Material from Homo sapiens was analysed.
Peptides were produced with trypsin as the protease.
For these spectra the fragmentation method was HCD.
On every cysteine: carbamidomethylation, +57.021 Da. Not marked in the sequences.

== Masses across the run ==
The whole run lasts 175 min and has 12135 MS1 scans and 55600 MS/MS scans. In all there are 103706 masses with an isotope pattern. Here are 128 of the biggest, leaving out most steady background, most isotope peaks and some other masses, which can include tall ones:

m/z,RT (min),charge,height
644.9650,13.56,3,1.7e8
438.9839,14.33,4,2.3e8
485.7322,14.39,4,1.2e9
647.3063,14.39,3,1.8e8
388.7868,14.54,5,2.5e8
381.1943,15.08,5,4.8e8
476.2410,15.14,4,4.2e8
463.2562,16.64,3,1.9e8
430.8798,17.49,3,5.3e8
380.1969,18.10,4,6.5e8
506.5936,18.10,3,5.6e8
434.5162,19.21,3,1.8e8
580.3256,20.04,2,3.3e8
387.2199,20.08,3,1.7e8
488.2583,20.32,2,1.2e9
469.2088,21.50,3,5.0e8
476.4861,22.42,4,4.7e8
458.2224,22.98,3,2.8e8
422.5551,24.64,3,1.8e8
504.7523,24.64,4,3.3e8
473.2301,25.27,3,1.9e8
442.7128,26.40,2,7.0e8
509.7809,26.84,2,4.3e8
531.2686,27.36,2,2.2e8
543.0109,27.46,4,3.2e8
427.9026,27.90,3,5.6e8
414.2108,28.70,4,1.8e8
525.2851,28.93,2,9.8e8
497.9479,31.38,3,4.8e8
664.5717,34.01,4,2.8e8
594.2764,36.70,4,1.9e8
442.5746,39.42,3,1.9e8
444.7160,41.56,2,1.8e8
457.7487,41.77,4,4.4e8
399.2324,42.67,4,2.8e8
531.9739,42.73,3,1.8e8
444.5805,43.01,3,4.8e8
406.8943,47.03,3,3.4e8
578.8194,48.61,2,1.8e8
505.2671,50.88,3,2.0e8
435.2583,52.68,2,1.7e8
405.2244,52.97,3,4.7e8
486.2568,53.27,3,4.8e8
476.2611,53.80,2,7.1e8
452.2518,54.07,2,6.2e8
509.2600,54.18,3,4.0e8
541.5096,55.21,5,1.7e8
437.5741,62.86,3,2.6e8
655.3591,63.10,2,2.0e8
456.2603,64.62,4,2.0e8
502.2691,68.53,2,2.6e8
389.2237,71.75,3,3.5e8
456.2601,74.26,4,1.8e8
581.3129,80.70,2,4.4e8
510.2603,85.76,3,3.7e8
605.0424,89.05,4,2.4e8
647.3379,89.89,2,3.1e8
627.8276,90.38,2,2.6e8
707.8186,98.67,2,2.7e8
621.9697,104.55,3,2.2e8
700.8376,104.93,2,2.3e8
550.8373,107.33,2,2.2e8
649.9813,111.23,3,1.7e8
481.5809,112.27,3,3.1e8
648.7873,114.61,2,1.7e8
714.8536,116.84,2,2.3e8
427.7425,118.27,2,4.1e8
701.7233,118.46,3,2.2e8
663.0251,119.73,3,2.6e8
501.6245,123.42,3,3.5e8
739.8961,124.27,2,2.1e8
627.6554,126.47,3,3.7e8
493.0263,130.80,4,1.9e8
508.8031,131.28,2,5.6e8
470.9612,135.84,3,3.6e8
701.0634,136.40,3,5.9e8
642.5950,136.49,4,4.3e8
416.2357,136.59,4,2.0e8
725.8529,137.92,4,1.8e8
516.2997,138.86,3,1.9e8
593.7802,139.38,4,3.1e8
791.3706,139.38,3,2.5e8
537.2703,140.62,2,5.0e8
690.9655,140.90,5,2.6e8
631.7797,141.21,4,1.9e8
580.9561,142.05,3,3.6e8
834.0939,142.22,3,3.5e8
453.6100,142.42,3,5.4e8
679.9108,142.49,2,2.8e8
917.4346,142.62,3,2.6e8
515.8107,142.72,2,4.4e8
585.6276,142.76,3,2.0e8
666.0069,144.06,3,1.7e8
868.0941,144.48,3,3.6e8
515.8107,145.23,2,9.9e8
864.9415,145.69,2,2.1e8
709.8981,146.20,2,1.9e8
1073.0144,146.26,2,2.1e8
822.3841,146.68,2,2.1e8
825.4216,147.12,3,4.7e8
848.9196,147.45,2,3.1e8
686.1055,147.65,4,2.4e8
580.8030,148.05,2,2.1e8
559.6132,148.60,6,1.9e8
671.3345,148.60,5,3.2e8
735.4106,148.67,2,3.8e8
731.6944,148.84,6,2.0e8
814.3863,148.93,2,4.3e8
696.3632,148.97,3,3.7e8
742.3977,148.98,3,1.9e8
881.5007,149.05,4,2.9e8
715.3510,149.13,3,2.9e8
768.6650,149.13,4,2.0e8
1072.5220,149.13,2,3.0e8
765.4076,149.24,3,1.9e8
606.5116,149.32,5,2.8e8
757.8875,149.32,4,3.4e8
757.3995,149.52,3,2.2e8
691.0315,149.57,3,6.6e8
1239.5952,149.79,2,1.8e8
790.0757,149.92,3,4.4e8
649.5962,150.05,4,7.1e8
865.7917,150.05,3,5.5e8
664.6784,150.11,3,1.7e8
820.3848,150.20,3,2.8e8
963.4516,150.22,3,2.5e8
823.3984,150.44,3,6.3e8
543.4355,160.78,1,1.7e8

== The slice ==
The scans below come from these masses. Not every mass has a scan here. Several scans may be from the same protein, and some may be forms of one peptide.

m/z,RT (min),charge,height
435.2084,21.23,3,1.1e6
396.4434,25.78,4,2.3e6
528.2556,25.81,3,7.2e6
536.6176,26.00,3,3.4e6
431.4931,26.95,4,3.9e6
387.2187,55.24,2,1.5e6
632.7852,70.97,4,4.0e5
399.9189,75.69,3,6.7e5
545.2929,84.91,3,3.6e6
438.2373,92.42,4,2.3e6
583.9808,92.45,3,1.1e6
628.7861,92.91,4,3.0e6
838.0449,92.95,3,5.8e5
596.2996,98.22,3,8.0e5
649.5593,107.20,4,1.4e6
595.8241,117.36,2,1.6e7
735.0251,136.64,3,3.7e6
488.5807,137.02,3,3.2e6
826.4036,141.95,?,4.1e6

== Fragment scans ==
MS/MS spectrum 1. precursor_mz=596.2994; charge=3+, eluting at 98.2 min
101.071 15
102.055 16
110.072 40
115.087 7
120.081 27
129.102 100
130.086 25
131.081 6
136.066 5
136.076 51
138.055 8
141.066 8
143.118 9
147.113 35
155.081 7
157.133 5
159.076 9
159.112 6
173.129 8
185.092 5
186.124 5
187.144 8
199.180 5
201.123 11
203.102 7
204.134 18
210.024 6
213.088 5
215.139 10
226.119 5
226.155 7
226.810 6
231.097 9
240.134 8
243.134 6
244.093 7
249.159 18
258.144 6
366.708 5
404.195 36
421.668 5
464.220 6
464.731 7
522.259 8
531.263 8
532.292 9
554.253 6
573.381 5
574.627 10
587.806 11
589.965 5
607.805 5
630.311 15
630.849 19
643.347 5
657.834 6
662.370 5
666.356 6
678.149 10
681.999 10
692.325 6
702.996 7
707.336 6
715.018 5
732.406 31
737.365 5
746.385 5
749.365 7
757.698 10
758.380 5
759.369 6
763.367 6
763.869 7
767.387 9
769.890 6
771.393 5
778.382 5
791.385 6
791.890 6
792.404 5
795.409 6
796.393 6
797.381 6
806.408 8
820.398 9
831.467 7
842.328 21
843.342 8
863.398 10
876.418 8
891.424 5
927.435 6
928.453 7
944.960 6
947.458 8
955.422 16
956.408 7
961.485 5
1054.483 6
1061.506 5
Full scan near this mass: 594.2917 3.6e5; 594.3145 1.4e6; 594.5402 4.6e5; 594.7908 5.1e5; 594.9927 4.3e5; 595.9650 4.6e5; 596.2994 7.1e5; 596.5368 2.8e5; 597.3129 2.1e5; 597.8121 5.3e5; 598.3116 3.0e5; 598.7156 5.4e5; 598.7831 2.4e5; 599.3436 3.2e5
Best candidate: AM(ox)DHIEELVSLKPCK selected as M+1
Confidence: 0.55
Close rivals: AMDH(ox)IEELVSLKPCK selected as M+1 (prob. 0.05); anything else (prob. 0.40)
Ions assigned for the leading candidate: 147.113: y1, 404.195: y3, 532.292: y4, 732.406: y6, 366.708: y6²⁺, 831.467: y7, 842.328: b7, 421.668: b7²⁺, 955.422: b8, 1054.483: b9, 820.398: b14²⁺, 129.102: y1-H2O, 130.086: y1-NH3, 155.081: b2-CH4SO, 891.424: b8-CH4SO, 589.965: p-H2O³⁺, 102.055: Imm-E, 110.072: Imm-H

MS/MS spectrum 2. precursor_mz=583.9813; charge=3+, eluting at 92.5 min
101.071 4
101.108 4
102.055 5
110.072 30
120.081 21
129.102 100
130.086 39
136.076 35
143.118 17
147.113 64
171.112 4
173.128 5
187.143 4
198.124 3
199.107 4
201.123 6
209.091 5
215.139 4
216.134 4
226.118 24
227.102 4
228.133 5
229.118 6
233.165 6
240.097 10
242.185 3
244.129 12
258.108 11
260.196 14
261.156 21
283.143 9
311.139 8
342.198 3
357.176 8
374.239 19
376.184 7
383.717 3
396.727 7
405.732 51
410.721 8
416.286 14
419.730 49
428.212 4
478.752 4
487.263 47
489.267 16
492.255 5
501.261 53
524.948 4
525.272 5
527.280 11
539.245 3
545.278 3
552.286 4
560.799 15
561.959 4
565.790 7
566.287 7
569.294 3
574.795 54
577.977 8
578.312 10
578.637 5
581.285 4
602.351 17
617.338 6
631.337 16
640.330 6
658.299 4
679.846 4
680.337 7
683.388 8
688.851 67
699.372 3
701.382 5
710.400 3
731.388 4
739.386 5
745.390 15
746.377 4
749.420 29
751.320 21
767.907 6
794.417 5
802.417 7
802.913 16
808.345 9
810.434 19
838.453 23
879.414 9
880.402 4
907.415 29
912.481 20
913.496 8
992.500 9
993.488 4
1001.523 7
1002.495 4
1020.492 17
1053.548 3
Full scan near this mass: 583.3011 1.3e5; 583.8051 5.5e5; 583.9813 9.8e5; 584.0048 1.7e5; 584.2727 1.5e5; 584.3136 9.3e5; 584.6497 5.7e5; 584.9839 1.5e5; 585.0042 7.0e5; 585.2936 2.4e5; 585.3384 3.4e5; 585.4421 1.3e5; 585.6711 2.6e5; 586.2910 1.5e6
Best candidate: SKDRITHYFIDLNK
Confidence: 0.99
Ions assigned: 147.113: y1, 261.156: y2, 374.239: y3, 489.267: y4, 602.351: y5, 749.420: y6, 912.481: y7, 525.272: y8²⁺, 767.907: y12²⁺, 216.134: b2, 487.263: b4, 838.453: b7, 419.730: b7²⁺, 1001.523: b8, 501.261: b8²⁺, 574.795: b9²⁺, 631.337: b10²⁺, 688.851: b11²⁺, 745.390: b12²⁺, 802.417: b13²⁺, 129.102: y1-H2O, 130.086: y1-NH3, 244.129: y2-NH3, 198.124: b2-H2O, 199.107: b2-NH3, 683.388: b6-H2O, 342.198: b6-H2O²⁺, 410.721: b7-H2O²⁺, 492.255: b8-H2O²⁺, 565.790: b9-H2O²⁺, 566.287: b9-NH3²⁺, 679.846: b11-H2O²⁺, 680.337: b11-NH3²⁺, 577.977: p-H2O³⁺, 187.143: internal IT-CO, 201.123: internal ID-CO, 215.139: internal IT, 228.133: internal LN, 229.118: internal ID, 283.143: internal YF-CO, 311.139: internal YF, 376.184: internal FID, 101.108: Imm-K, 110.072: Imm-H, 120.081: Imm-F, 136.076: Imm-Y, 578.312: p-H2O³⁺ isotope

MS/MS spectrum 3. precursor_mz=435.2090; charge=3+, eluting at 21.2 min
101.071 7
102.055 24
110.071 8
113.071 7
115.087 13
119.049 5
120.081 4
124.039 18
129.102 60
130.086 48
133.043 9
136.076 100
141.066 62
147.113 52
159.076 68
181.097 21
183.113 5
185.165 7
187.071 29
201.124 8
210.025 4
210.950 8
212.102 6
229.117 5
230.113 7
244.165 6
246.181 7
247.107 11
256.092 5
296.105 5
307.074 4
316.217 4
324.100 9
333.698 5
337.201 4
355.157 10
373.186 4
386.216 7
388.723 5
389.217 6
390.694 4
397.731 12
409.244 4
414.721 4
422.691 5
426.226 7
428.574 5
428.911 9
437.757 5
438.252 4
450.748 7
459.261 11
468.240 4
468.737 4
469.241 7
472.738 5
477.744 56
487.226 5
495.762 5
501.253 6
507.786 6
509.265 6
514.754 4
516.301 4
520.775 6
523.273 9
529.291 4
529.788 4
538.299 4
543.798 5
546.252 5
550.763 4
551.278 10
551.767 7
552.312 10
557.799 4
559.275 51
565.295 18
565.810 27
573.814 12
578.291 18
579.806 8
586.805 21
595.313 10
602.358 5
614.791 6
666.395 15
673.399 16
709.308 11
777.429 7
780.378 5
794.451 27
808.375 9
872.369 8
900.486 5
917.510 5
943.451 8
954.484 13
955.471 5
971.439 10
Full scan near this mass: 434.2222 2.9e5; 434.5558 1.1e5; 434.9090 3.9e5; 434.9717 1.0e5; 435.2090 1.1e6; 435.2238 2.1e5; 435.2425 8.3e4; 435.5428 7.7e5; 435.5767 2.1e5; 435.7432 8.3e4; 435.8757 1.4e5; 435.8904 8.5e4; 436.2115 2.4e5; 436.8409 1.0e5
Best candidate: GEYCQTRYVK
Confidence: 0.99
Ions assigned: 147.113: y1, 246.181: y2, 409.244: y3, 666.395: y5, 333.698: y5²⁺, 794.451: y6, 397.731: y6²⁺, 954.484: y7, 477.744: y7²⁺, 559.275: y8²⁺, 373.186: y8³⁺, 187.071: b2, 129.102: y1-H2O, 130.086: y1-NH3, 777.429: y6-NH3, 388.723: y6-H2O²⁺, 389.217: y6-NH3²⁺, 468.737: y7-H2O²⁺, 550.763: y8-NH3²⁺, 614.791: y9-H2O²⁺, 159.076: a2, 212.102: internal QT-H2O, 230.113: internal QT, 296.105: internal YC-CO, 324.100: internal YC, 386.216: internal QTR, 101.071: Imm-Q, 102.055: Imm-E, 133.043: Imm-C(cam), 136.076: Imm-Y

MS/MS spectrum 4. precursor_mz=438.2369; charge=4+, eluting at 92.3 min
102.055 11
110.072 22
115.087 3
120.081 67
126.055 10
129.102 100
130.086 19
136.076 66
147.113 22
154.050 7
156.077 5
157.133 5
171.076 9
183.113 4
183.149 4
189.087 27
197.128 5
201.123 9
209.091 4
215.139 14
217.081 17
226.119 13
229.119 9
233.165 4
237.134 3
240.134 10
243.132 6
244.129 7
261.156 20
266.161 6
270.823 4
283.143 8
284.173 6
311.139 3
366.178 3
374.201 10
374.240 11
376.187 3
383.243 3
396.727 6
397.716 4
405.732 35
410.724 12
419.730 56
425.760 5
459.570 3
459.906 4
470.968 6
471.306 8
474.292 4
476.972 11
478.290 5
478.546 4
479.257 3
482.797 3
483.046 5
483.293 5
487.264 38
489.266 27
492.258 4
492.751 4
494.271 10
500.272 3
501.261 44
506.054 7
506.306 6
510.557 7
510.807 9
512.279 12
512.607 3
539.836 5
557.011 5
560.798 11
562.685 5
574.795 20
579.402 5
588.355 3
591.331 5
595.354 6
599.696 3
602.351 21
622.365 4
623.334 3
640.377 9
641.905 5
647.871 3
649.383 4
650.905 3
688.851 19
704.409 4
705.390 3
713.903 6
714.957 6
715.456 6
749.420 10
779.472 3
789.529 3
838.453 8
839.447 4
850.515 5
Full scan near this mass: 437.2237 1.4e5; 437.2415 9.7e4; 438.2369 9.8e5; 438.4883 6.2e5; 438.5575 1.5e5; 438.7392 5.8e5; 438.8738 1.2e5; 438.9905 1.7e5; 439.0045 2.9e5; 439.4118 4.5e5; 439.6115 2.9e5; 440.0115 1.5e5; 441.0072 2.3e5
Same neutral mass as scan 2, in a different charge state and at about the same time. Shared peaks include scan 2's b9²⁺, b11²⁺, y1, y2, y3, y4, y5 and y6.
Best candidate: SKDRITHYFIDLNK
Confidence: 0.99
Ions assigned: 147.113: y1, 261.156: y2, 374.240: y3, 489.266: y4, 602.351: y5, 749.420: y6, 487.264: b4, 838.453: b7, 419.730: b7²⁺, 501.261: b8²⁺, 574.795: b9²⁺, 688.851: b11²⁺, 459.570: b11³⁺, 129.102: y1-H2O, 130.086: y1-NH3, 244.129: y2-NH3, 623.334: y10-H2O²⁺, 410.724: b7-H2O²⁺, 492.258: b8-H2O²⁺, 492.751: b8-NH3²⁺, 197.128: internal IT-H2O, 201.123: internal ID-CO, 215.139: internal IT, 229.119: internal ID, 283.143: internal YF-CO, 311.139: internal YF, 376.187: internal FID, 110.072: Imm-H, 120.081: Imm-F, 136.076: Imm-Y, 459.906: b11³⁺ isotope

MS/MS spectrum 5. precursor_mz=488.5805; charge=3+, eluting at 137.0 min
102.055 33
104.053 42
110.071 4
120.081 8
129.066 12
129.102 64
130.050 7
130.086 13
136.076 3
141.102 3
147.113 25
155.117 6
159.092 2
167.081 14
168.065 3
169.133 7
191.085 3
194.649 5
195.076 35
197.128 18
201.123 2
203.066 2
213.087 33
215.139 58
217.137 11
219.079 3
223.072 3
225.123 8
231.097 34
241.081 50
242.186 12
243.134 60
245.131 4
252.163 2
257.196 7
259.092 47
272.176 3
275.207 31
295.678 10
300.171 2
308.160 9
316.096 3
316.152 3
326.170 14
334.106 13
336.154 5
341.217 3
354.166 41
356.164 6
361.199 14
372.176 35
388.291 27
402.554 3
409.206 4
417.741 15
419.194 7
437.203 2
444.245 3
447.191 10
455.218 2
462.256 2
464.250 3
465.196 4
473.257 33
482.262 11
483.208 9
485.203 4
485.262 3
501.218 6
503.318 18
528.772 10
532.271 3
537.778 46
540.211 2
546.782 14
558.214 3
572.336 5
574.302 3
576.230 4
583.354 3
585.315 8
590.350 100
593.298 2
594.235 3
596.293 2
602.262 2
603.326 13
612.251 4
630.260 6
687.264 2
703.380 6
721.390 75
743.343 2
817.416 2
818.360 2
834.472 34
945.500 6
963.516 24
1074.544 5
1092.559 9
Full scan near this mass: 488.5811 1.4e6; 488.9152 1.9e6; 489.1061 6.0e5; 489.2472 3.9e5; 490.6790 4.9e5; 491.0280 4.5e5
Best candidate: EELEELMSDIKK
Confidence: 0.99
Ions assigned: 147.113: y1, 275.207: y2, 388.291: y3, 194.649: y3²⁺, 503.318: y4, 252.163: y4²⁺, 590.350: y5, 295.678: y5²⁺, 721.390: y6, 361.199: y6²⁺, 834.472: y7, 417.741: y7²⁺, 963.516: y8, 482.262: y8²⁺, 1092.559: y9, 546.782: y9²⁺, 603.326: y10²⁺, 402.554: y10³⁺, 259.092: b2, 372.176: b3, 501.218: b4, 630.260: b5, 743.343: b6, 129.102: y1-H2O, 130.086: y1-NH3, 257.196: y2-H2O, 572.336: y5-H2O, 703.380: y6-H2O, 945.500: y8-H2O, 473.257: y8-H2O²⁺, 1074.544: y9-H2O, 537.778: y9-H2O²⁺, 241.081: b2-H2O, 354.166: b3-H2O, 483.208: b4-H2O, 612.251: b5-H2O, 102.055: a1, 231.097: a2, 602.262: a5, 191.085: internal MS-CO, 203.066: internal SD, 215.139: internal EL-CO, 217.137: internal LM-CO, 219.079: internal MS, 225.123: internal EL-H2O, 242.186: internal IK, 243.134: internal EL, 245.131: internal LM, 316.096: internal MSD-H2O, 316.152: internal SDI, 334.106: internal MSD, 444.245: internal SDIK, 447.191: internal LMSD, 485.262: internal LEEL, 104.053: Imm-M

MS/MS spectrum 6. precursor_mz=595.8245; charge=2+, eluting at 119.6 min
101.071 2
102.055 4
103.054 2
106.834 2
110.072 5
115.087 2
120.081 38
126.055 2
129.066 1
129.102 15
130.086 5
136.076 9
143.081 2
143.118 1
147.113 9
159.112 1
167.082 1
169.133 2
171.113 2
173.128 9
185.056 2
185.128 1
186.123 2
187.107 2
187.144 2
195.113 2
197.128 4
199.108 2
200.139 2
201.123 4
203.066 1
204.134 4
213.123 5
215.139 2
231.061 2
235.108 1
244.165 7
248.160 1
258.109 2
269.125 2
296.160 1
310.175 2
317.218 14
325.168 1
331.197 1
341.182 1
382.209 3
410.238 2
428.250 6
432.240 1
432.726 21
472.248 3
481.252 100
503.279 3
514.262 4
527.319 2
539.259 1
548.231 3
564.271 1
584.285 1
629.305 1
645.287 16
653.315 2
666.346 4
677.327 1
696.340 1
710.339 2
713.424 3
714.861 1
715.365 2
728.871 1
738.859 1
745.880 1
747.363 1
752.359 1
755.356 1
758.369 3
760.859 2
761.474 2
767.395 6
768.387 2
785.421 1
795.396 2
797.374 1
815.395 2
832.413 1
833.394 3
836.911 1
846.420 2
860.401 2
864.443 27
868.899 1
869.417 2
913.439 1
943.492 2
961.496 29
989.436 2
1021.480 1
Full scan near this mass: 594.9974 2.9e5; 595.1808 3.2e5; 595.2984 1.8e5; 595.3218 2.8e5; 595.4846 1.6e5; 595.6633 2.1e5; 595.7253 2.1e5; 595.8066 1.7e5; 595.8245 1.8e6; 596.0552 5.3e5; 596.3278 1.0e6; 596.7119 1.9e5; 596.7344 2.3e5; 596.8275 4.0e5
Best candidate: KIEEEWKTK
Confidence: 0.55
Close rivals: anything else (prob. 0.45)
Ions assigned: 147.113: y1, 248.160: y2, 629.305: b5, 815.395: b6, 943.492: b7, 472.248: b7²⁺, 129.102: y1-H2O, 130.086: y1-NH3, 797.374: b6-H2O, 514.262: b8-NH3²⁺, 102.055: Imm-E

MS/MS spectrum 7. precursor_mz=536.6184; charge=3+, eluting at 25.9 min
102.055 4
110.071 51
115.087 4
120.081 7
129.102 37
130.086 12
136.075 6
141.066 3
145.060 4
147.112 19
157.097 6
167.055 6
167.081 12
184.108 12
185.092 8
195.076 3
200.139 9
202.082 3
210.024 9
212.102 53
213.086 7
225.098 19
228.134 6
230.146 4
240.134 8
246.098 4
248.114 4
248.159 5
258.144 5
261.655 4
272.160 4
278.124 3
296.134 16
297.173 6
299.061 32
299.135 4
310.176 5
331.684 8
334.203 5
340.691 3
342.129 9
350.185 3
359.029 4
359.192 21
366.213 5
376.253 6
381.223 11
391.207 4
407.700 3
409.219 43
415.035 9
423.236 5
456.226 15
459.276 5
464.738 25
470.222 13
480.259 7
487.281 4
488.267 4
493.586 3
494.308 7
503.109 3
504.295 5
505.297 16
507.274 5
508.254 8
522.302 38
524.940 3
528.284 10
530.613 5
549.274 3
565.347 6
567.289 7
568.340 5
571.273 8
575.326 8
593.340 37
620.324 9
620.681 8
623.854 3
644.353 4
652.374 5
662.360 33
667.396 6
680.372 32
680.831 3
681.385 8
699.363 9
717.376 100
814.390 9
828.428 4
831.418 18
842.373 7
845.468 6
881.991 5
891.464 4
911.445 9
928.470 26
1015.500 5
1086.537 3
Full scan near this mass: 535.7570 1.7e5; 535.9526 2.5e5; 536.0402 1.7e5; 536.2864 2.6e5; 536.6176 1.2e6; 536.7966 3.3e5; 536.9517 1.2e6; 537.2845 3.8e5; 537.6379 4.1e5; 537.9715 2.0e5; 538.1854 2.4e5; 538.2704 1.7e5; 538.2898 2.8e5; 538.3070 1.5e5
Best candidate: HSAILASPNPDEKTK
Confidence: 0.99
Ions assigned: 147.112: y1, 248.159: y2, 376.253: y3, 505.297: y4, 620.324: y5, 717.376: y6, 359.192: y6²⁺, 831.418: y7, 928.470: y8, 464.738: y8²⁺, 1015.500: y9, 508.254: y9²⁺, 1086.537: y10, 225.098: b2, 296.134: b3, 409.219: b4, 522.302: b5, 261.655: b5²⁺, 593.340: b6, 297.173: b6²⁺, 680.372: b7, 340.691: b7²⁺, 891.464: b9, 129.102: y1-H2O, 130.086: y1-NH3, 230.146: y2-H2O, 487.281: y4-H2O, 488.267: y4-NH3, 699.363: y6-H2O, 350.185: y6-H2O²⁺, 814.390: y7-NH3, 407.700: y7-NH3²⁺, 911.445: y8-NH3, 456.226: y8-NH3²⁺, 278.124: b3-H2O, 391.207: b4-H2O, 504.295: b5-H2O, 575.326: b6-H2O, 662.360: b7-H2O, 331.684: b7-H2O²⁺, 381.223: a4, 494.308: a5, 565.347: a6, 652.374: a7, 530.613: p-H2O³⁺, 157.097: internal SP-CO, 167.081: internal SP-H2O, 184.108: internal PN-CO, 185.092: internal SP, 212.102: internal PN, 213.086: internal PD, 240.134: internal EK-H2O, 258.144: internal EK, 272.160: internal SAI, 299.135: internal SPN, 342.129: internal PDE, 470.222: internal PDEK, 571.273: internal PDEKT, 102.055: Imm-E, 110.071: Imm-H

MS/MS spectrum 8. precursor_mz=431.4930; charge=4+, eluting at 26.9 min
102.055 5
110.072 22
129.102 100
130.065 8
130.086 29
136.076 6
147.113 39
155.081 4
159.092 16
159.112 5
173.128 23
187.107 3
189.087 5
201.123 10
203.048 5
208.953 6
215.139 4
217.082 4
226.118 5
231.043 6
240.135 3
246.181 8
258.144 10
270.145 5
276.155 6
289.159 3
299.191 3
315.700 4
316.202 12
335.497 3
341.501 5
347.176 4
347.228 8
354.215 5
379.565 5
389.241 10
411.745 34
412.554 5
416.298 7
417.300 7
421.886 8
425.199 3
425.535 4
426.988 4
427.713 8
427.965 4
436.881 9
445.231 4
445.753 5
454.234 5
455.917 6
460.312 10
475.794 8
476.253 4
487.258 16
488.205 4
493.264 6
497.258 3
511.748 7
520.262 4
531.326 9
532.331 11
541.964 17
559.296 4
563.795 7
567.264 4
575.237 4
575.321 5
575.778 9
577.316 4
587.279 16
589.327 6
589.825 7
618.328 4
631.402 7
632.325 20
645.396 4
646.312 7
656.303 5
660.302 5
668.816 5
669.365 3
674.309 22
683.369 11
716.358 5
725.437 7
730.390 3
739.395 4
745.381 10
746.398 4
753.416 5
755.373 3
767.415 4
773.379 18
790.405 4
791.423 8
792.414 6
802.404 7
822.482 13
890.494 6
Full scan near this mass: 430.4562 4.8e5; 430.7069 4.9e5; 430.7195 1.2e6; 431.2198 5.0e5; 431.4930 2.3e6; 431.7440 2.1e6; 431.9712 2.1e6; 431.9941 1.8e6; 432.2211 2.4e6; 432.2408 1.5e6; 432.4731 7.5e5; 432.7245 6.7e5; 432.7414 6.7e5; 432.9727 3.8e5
Best candidate: VSREDSVKPGAHLTVK
Confidence: 0.99
Ions assigned: 147.113: y1, 246.181: y2, 347.228: y3, 460.312: y4, 299.191: y5²⁺, 725.437: y7, 822.482: y8, 411.745: y8²⁺, 475.794: y9²⁺, 379.565: y11³⁺, 541.964: y15³⁺, 187.107: b2, 587.279: b5, 674.309: b6, 773.379: b7, 563.795: b11²⁺, 632.325: b12²⁺, 421.886: b12³⁺, 739.395: b14²⁺, 493.264: b14³⁺, 129.102: y1-H2O, 130.086: y1-NH3, 354.215: y7-H2O²⁺, 656.303: b6-H2O, 755.373: b7-H2O, 730.390: b14-H2O²⁺, 159.112: a2, 646.312: a6, 745.381: a7, 426.988: p-H2O⁴⁺, 226.118: internal PGA, 102.055: Imm-E, 110.072: Imm-H

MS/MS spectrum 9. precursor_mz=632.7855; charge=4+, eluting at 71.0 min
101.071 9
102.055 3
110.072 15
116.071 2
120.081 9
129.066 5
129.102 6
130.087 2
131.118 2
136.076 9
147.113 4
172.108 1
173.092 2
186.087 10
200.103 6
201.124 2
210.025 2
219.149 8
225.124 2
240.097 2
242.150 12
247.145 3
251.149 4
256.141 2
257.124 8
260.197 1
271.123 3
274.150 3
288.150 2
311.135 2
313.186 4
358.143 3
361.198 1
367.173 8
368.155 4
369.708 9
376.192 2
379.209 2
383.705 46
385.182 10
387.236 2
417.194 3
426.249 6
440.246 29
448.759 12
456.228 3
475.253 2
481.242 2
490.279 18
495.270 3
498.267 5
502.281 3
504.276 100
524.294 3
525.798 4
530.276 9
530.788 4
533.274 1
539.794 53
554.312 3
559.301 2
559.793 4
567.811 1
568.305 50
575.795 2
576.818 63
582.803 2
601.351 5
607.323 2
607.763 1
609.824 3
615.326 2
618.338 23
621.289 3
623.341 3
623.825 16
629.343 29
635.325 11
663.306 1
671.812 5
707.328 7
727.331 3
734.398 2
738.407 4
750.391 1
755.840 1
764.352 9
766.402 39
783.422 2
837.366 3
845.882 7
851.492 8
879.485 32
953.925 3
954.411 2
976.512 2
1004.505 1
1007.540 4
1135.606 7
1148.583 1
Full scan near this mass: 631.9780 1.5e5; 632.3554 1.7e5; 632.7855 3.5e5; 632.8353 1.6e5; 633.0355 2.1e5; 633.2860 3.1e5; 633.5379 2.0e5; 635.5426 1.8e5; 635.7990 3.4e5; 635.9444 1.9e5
Best candidate: FVEVM(ox)SEYNATQSDYRERCK
Confidence: 0.90
Ions assigned: 147.113: y1, 456.228: y6²⁺, 621.289: y9²⁺, 671.812: y10²⁺, 707.328: y11²⁺, 764.352: y12²⁺, 845.882: y13²⁺, 953.925: y15²⁺, 247.145: b2, 376.192: b3, 475.253: b4, 129.102: y1-H2O, 130.087: y1-NH3, 663.306: y10-NH3²⁺, 755.840: y12-NH3²⁺, 837.366: y13-NH3²⁺, 219.149: a2, 101.071: Imm-Q, 102.055: Imm-E, 120.081: Imm-F, 136.076: Imm-Y

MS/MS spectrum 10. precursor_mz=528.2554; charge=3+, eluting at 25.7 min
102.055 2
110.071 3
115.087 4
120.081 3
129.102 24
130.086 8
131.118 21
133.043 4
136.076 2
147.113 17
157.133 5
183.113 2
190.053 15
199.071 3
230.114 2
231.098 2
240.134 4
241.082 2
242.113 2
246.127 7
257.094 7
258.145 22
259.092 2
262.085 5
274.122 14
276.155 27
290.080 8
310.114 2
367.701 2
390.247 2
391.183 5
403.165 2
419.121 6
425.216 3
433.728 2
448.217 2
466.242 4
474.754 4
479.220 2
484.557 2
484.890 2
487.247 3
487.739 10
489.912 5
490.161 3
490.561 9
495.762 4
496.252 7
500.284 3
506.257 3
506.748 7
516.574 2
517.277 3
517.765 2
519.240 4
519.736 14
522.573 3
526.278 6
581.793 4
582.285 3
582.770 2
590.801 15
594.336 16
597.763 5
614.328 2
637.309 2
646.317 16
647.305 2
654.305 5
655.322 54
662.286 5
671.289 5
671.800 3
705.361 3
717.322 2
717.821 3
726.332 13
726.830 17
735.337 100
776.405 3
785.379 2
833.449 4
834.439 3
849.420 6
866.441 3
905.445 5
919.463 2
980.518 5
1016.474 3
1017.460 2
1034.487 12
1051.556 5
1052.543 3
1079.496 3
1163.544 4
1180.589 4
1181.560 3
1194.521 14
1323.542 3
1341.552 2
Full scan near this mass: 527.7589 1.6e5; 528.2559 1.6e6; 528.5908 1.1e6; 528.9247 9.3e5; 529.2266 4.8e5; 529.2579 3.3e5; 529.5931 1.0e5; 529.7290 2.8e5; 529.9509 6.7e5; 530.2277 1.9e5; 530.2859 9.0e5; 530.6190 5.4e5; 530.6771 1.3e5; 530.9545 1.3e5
Best candidate: ICEEAFARSKDEK
Confidence: 0.99
Ions assigned: 147.113: y1, 276.155: y2, 391.183: y3, 833.449: y7, 980.518: y8, 1051.556: y9, 526.278: y9²⁺, 1180.589: y10, 590.801: y10²⁺, 655.322: y11²⁺, 735.337: y12²⁺, 490.561: y12³⁺, 274.122: b2, 403.165: b3, 654.305: b11²⁺, 129.102: y1-H2O, 130.086: y1-NH3, 258.145: y2-H2O, 517.277: y9-H2O²⁺, 517.765: y9-NH3²⁺, 581.793: y10-H2O²⁺, 582.285: y10-NH3²⁺, 646.317: y11-H2O²⁺, 726.332: y12-H2O²⁺, 726.830: y12-NH3²⁺, 246.127: a2, 231.098: internal EE-CO, 241.082: internal EE-H2O, 259.092: internal EE, 262.085: internal CE-CO, 290.080: internal CE, 419.121: internal CEE, 490.161: internal CEEA, 102.055: Imm-E, 120.081: Imm-F, 133.043: Imm-C(cam)

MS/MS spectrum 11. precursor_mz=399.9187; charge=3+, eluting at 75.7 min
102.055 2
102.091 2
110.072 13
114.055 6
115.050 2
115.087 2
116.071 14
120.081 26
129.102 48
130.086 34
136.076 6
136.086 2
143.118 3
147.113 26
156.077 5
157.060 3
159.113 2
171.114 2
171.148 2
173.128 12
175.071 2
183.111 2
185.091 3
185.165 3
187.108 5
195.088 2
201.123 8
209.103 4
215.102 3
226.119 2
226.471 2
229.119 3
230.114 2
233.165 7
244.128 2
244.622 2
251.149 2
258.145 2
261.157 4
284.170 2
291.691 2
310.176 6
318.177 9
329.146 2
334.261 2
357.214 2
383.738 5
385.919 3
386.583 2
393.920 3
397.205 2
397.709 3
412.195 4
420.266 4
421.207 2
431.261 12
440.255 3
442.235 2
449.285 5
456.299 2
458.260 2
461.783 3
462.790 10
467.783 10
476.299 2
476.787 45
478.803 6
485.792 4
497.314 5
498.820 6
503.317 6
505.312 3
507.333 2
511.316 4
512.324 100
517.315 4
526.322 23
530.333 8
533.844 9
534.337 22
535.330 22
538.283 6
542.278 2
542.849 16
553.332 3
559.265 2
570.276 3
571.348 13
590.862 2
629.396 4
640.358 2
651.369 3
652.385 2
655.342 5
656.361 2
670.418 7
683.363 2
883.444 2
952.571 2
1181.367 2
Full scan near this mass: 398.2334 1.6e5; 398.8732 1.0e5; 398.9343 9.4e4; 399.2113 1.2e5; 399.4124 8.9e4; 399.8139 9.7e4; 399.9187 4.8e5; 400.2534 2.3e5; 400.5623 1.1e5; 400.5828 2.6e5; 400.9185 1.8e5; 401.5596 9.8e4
Best candidate: (ac)-AAVRGLRVSVK
Confidence: 0.99
Ions assigned: 147.113: y1, 507.333: y9²⁺, 542.849: y10²⁺, 114.055: b1, 185.091: b2, 440.255: b4, 383.738: b7²⁺, 952.571: b9, 476.787: b9²⁺, 526.322: b10²⁺, 129.102: y1-H2O, 130.086: y1-NH3, 571.348: y5-NH3, 449.285: y8-NH3²⁺, 498.820: y9-NH3²⁺, 533.844: y10-H2O²⁺, 534.337: y10-NH3²⁺, 467.783: b9-H2O²⁺, 517.315: b10-H2O²⁺, 393.920: p-H2O³⁺

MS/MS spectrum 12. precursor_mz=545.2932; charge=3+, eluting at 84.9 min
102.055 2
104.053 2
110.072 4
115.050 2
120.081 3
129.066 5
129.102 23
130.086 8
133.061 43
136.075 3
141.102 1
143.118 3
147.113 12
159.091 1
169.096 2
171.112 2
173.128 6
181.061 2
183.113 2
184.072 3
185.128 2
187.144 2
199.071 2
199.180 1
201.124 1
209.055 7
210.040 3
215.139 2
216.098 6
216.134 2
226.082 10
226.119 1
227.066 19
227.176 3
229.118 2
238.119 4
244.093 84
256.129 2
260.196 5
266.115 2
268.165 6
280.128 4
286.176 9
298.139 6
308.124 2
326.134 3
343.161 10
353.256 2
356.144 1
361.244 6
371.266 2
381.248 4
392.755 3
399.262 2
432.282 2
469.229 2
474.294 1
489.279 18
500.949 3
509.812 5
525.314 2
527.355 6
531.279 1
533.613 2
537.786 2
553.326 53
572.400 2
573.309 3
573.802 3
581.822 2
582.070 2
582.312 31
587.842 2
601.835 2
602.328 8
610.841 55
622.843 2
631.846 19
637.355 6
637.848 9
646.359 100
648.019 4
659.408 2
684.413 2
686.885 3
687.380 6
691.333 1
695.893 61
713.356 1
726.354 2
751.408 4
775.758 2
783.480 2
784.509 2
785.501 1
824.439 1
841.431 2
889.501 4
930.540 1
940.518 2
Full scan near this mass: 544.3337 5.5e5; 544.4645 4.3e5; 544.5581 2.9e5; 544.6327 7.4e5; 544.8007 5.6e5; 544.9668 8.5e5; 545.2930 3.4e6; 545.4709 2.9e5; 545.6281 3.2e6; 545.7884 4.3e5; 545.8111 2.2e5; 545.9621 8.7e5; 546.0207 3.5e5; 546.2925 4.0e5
Best candidate: no reliable match

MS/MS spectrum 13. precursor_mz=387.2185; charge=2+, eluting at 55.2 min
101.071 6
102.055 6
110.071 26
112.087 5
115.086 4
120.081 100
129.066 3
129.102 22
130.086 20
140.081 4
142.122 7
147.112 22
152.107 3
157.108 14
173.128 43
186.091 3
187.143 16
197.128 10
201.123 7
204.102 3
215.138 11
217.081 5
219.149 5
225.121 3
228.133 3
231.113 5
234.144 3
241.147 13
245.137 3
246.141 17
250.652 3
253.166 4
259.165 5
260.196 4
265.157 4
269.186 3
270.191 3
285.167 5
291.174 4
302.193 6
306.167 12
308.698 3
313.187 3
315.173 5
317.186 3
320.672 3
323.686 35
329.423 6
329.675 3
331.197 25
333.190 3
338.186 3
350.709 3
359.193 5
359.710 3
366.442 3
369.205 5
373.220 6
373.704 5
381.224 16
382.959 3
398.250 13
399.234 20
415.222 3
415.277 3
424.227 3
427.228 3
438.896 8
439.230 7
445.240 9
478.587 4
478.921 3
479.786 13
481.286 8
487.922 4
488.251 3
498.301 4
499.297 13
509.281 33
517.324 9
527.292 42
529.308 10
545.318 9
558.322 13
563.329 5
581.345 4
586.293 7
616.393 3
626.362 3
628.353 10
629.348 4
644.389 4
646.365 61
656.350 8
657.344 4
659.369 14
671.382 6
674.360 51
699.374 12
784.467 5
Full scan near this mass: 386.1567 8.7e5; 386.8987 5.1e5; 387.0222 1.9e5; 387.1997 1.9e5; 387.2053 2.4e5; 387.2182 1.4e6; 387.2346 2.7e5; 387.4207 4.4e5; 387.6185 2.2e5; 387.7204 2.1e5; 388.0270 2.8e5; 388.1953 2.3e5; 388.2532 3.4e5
Best candidate: RTANPSK
Confidence: 0.90
Ions assigned: 147.112: y1, 234.144: y2, 331.197: y3, 445.240: y4, 129.102: y1-H2O, 130.086: y1-NH3, 313.187: y3-H2O, 427.228: y4-H2O, 112.087: Imm-R-NH3

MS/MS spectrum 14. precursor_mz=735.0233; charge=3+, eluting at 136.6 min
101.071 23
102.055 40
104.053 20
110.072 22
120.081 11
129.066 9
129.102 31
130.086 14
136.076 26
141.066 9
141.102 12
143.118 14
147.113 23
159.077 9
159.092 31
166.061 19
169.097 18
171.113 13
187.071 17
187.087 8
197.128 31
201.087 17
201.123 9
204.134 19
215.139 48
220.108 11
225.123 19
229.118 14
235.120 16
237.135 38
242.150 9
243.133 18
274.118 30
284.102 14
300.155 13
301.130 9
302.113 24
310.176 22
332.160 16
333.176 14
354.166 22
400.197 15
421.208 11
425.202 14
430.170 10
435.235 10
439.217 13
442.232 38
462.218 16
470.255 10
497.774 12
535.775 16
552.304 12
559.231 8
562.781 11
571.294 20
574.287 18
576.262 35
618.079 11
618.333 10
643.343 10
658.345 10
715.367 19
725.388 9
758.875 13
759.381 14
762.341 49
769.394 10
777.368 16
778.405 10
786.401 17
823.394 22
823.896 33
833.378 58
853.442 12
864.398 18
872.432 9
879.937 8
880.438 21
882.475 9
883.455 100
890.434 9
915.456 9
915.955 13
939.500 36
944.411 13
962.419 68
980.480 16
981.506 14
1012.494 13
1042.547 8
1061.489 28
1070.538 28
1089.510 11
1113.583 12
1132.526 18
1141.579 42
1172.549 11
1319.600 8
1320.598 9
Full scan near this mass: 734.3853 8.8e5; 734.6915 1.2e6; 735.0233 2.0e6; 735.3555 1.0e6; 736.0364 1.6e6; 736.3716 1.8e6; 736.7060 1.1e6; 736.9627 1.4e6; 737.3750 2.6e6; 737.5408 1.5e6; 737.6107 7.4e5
Best candidate: GEIQARNLGMAVEAWNEEGK selected as M+1
Confidence: 0.99
Ions assigned: 147.113: y1, 204.134: y2, 333.176: y3, 462.218: y4, 576.262: y5, 762.341: y6, 833.378: y7, 962.419: y8, 1061.489: y9, 1132.526: y10, 1320.598: y12, 187.071: b2, 300.155: b3, 769.394: b7, 882.475: b8, 939.500: b9, 470.255: b9²⁺, 1070.538: b10, 535.775: b10²⁺, 1141.579: b11, 571.294: b11²⁺, 129.102: y1-H2O, 130.086: y1-NH3, 559.231: y5-NH3, 944.411: y8-H2O, 562.781: b11-NH3²⁺, 159.077: a2, 1042.547: a10, 1113.583: a11, 430.170: internal WNE, 442.232: internal EIQA, 101.071: Imm-Q, 102.055: Imm-E, 104.053: Imm-M, 159.092: Imm-W

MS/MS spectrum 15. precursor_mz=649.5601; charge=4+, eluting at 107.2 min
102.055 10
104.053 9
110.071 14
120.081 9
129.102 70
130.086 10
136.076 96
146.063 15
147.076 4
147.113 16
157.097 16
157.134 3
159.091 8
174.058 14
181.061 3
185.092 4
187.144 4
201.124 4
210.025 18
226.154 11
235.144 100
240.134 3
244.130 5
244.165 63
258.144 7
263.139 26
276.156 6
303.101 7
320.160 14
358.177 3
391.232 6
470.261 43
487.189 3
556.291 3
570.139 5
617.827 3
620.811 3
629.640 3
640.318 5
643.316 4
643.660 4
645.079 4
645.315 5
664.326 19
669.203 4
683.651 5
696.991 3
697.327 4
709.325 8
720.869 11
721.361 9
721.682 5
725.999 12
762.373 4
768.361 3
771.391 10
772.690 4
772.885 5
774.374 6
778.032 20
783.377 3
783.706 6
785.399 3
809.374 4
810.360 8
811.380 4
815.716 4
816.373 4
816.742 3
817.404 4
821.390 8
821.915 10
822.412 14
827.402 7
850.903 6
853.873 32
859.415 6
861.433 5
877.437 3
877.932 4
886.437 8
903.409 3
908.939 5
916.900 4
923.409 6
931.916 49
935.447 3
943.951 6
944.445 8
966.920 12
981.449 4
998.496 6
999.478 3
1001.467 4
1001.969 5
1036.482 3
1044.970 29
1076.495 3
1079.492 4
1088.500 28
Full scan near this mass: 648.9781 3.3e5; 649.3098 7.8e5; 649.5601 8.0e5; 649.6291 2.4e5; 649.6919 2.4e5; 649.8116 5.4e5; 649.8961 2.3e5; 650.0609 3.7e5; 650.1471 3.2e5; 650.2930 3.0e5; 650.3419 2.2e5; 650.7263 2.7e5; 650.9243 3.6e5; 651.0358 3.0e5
Best candidate: YVGVSSDSVGGFRYSERYDPEPK selected as M+1
Confidence: 0.90
Ions assigned: 147.113: y1, 244.165: y2, 470.261: y4, 850.903: y14²⁺, 943.951: y16²⁺, 629.640: y16³⁺, 1001.467: y17²⁺, 696.991: y18³⁺, 1088.500: y19²⁺, 725.999: y19³⁺, 778.032: y21³⁺, 263.139: b2, 320.160: b3, 129.102: y1-H2O, 130.086: y1-NH3, 226.154: y2-H2O, 886.437: y7-H2O, 935.447: y16-NH3²⁺, 1079.492: y19-H2O²⁺, 235.144: a2, 157.097: internal VG, 244.130: internal GVS, 102.055: Imm-E, 120.081: Imm-F, 136.076: Imm-Y, 697.327: y18³⁺ isotope, 944.445: y16²⁺ isotope, 1001.969: y17²⁺ isotope

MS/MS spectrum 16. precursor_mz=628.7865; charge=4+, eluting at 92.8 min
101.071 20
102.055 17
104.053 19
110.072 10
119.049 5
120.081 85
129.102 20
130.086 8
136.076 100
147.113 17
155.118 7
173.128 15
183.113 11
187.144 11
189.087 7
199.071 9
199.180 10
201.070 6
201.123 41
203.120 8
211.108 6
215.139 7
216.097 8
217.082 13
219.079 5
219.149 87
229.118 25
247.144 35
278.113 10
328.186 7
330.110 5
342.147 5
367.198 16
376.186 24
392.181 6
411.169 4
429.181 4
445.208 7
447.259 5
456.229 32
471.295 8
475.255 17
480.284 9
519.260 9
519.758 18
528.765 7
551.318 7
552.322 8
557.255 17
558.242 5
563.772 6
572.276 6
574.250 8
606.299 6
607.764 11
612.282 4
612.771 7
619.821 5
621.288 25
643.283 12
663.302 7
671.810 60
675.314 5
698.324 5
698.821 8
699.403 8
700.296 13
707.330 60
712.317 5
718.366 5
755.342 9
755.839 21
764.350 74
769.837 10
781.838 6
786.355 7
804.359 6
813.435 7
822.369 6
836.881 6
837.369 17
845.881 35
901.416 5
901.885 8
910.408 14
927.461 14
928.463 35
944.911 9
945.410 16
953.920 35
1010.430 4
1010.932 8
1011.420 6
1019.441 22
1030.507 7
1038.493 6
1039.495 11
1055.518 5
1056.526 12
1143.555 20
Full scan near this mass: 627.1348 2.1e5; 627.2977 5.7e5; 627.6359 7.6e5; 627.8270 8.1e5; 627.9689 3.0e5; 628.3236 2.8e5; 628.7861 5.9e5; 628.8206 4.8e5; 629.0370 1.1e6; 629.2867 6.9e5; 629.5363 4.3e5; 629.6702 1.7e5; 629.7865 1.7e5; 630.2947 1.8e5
Compared with scan 9, this peptide measures about 16.00 Da lighter. Shared peaks include that scan's y1, y6²⁺, y9²⁺, y10²⁺, y11²⁺, y12²⁺, y13²⁺ and y15²⁺.
Best candidate: FVEVMSEYNATQSDYRERCK
Confidence: 0.99
Ions assigned: 147.113: y1, 456.229: y6²⁺, 557.255: y8²⁺, 621.288: y9²⁺, 671.810: y10²⁺, 707.330: y11²⁺, 764.350: y12²⁺, 845.881: y13²⁺, 910.408: y14²⁺, 953.920: y15²⁺, 1019.441: y16²⁺, 247.144: b2, 376.186: b3, 475.255: b4, 606.299: b5, 822.369: b7, 129.102: y1-H2O, 130.086: y1-NH3, 612.282: y9-H2O²⁺, 612.771: y9-NH3²⁺, 663.302: y10-NH3²⁺, 698.324: y11-H2O²⁺, 698.821: y11-NH3²⁺, 755.342: y12-H2O²⁺, 755.839: y12-NH3²⁺, 836.881: y13-H2O²⁺, 837.369: y13-NH3²⁺, 901.885: y14-NH3²⁺, 944.911: y15-H2O²⁺, 945.410: y15-NH3²⁺, 1010.430: y16-H2O²⁺, 1010.932: y16-NH3²⁺, 675.314: b6-H2O, 804.359: b7-H2O, 219.149: a2, 447.259: a4, 189.087: internal SE-CO, 199.071: internal SE-H2O, 201.070: internal MS-H2O, 201.123: internal VE-CO, 211.108: internal VE-H2O, 216.097: internal QS, 217.082: internal SE, 219.079: internal MS, 229.118: internal VE, 278.113: internal YN, 328.186: internal VEV, 101.071: Imm-Q, 102.055: Imm-E, 104.053: Imm-M, 120.081: Imm-F, 136.076: Imm-Y

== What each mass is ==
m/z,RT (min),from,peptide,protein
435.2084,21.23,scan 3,GEYCQTRYVK,RING1
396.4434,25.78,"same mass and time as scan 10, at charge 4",ICEEAFARSKDEK,OGDH
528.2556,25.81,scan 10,ICEEAFARSKDEK,OGDH
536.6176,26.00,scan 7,HSAILASPNPDEKTK,STX1A
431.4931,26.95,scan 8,VSREDSVKPGAHLTVK,HNRNPA3
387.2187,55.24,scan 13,RTANPSK,CLINT1
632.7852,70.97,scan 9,FVEVM(ox)SEYNATQSDYRERCK,STX1A
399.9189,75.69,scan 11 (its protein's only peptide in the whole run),(ac)-AAVRGLRVSVK,NCBP3 (rests on one peptide)
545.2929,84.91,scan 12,unknown,-
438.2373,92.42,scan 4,SKDRITHYFIDLNK,PHYHIPL
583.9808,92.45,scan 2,SKDRITHYFIDLNK,PHYHIPL
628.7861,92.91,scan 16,FVEVMSEYNATQSDYRERCK,STX1A
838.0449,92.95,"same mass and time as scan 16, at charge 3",FVEVMSEYNATQSDYRERCK,STX1A
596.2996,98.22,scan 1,AM(ox)DHIEELVSLKPCK selected as M+1 (uncertain),"VPS8, if the peptide is right"
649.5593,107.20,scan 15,YVGVSSDSVGGFRYSERYDPEPK selected as M+1,CLINT1
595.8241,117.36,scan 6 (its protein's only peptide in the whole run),KIEEEWKTK (uncertain),"FSIP2, if the peptide is right (rests on one peptide)"
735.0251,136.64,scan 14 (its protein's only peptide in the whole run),GEIQARNLGMAVEAWNEEGK selected as M+1,AACS (rests on one peptide)
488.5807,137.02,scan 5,EELEELMSDIKK,STX1A
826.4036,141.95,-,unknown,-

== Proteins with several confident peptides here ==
- Scans 5, 7, 9 and 16: 3 peptides of Syntaxin-1A (STX1A, Q16623). These scans cover residues 58-84 and 127-146 of its 288 residues.
- Scans 13 and 15: 2 peptides of Clathrin interactor 1 (CLINT1, Q14677). These scans cover residues 159-181 and 277-283 of its 625 residues.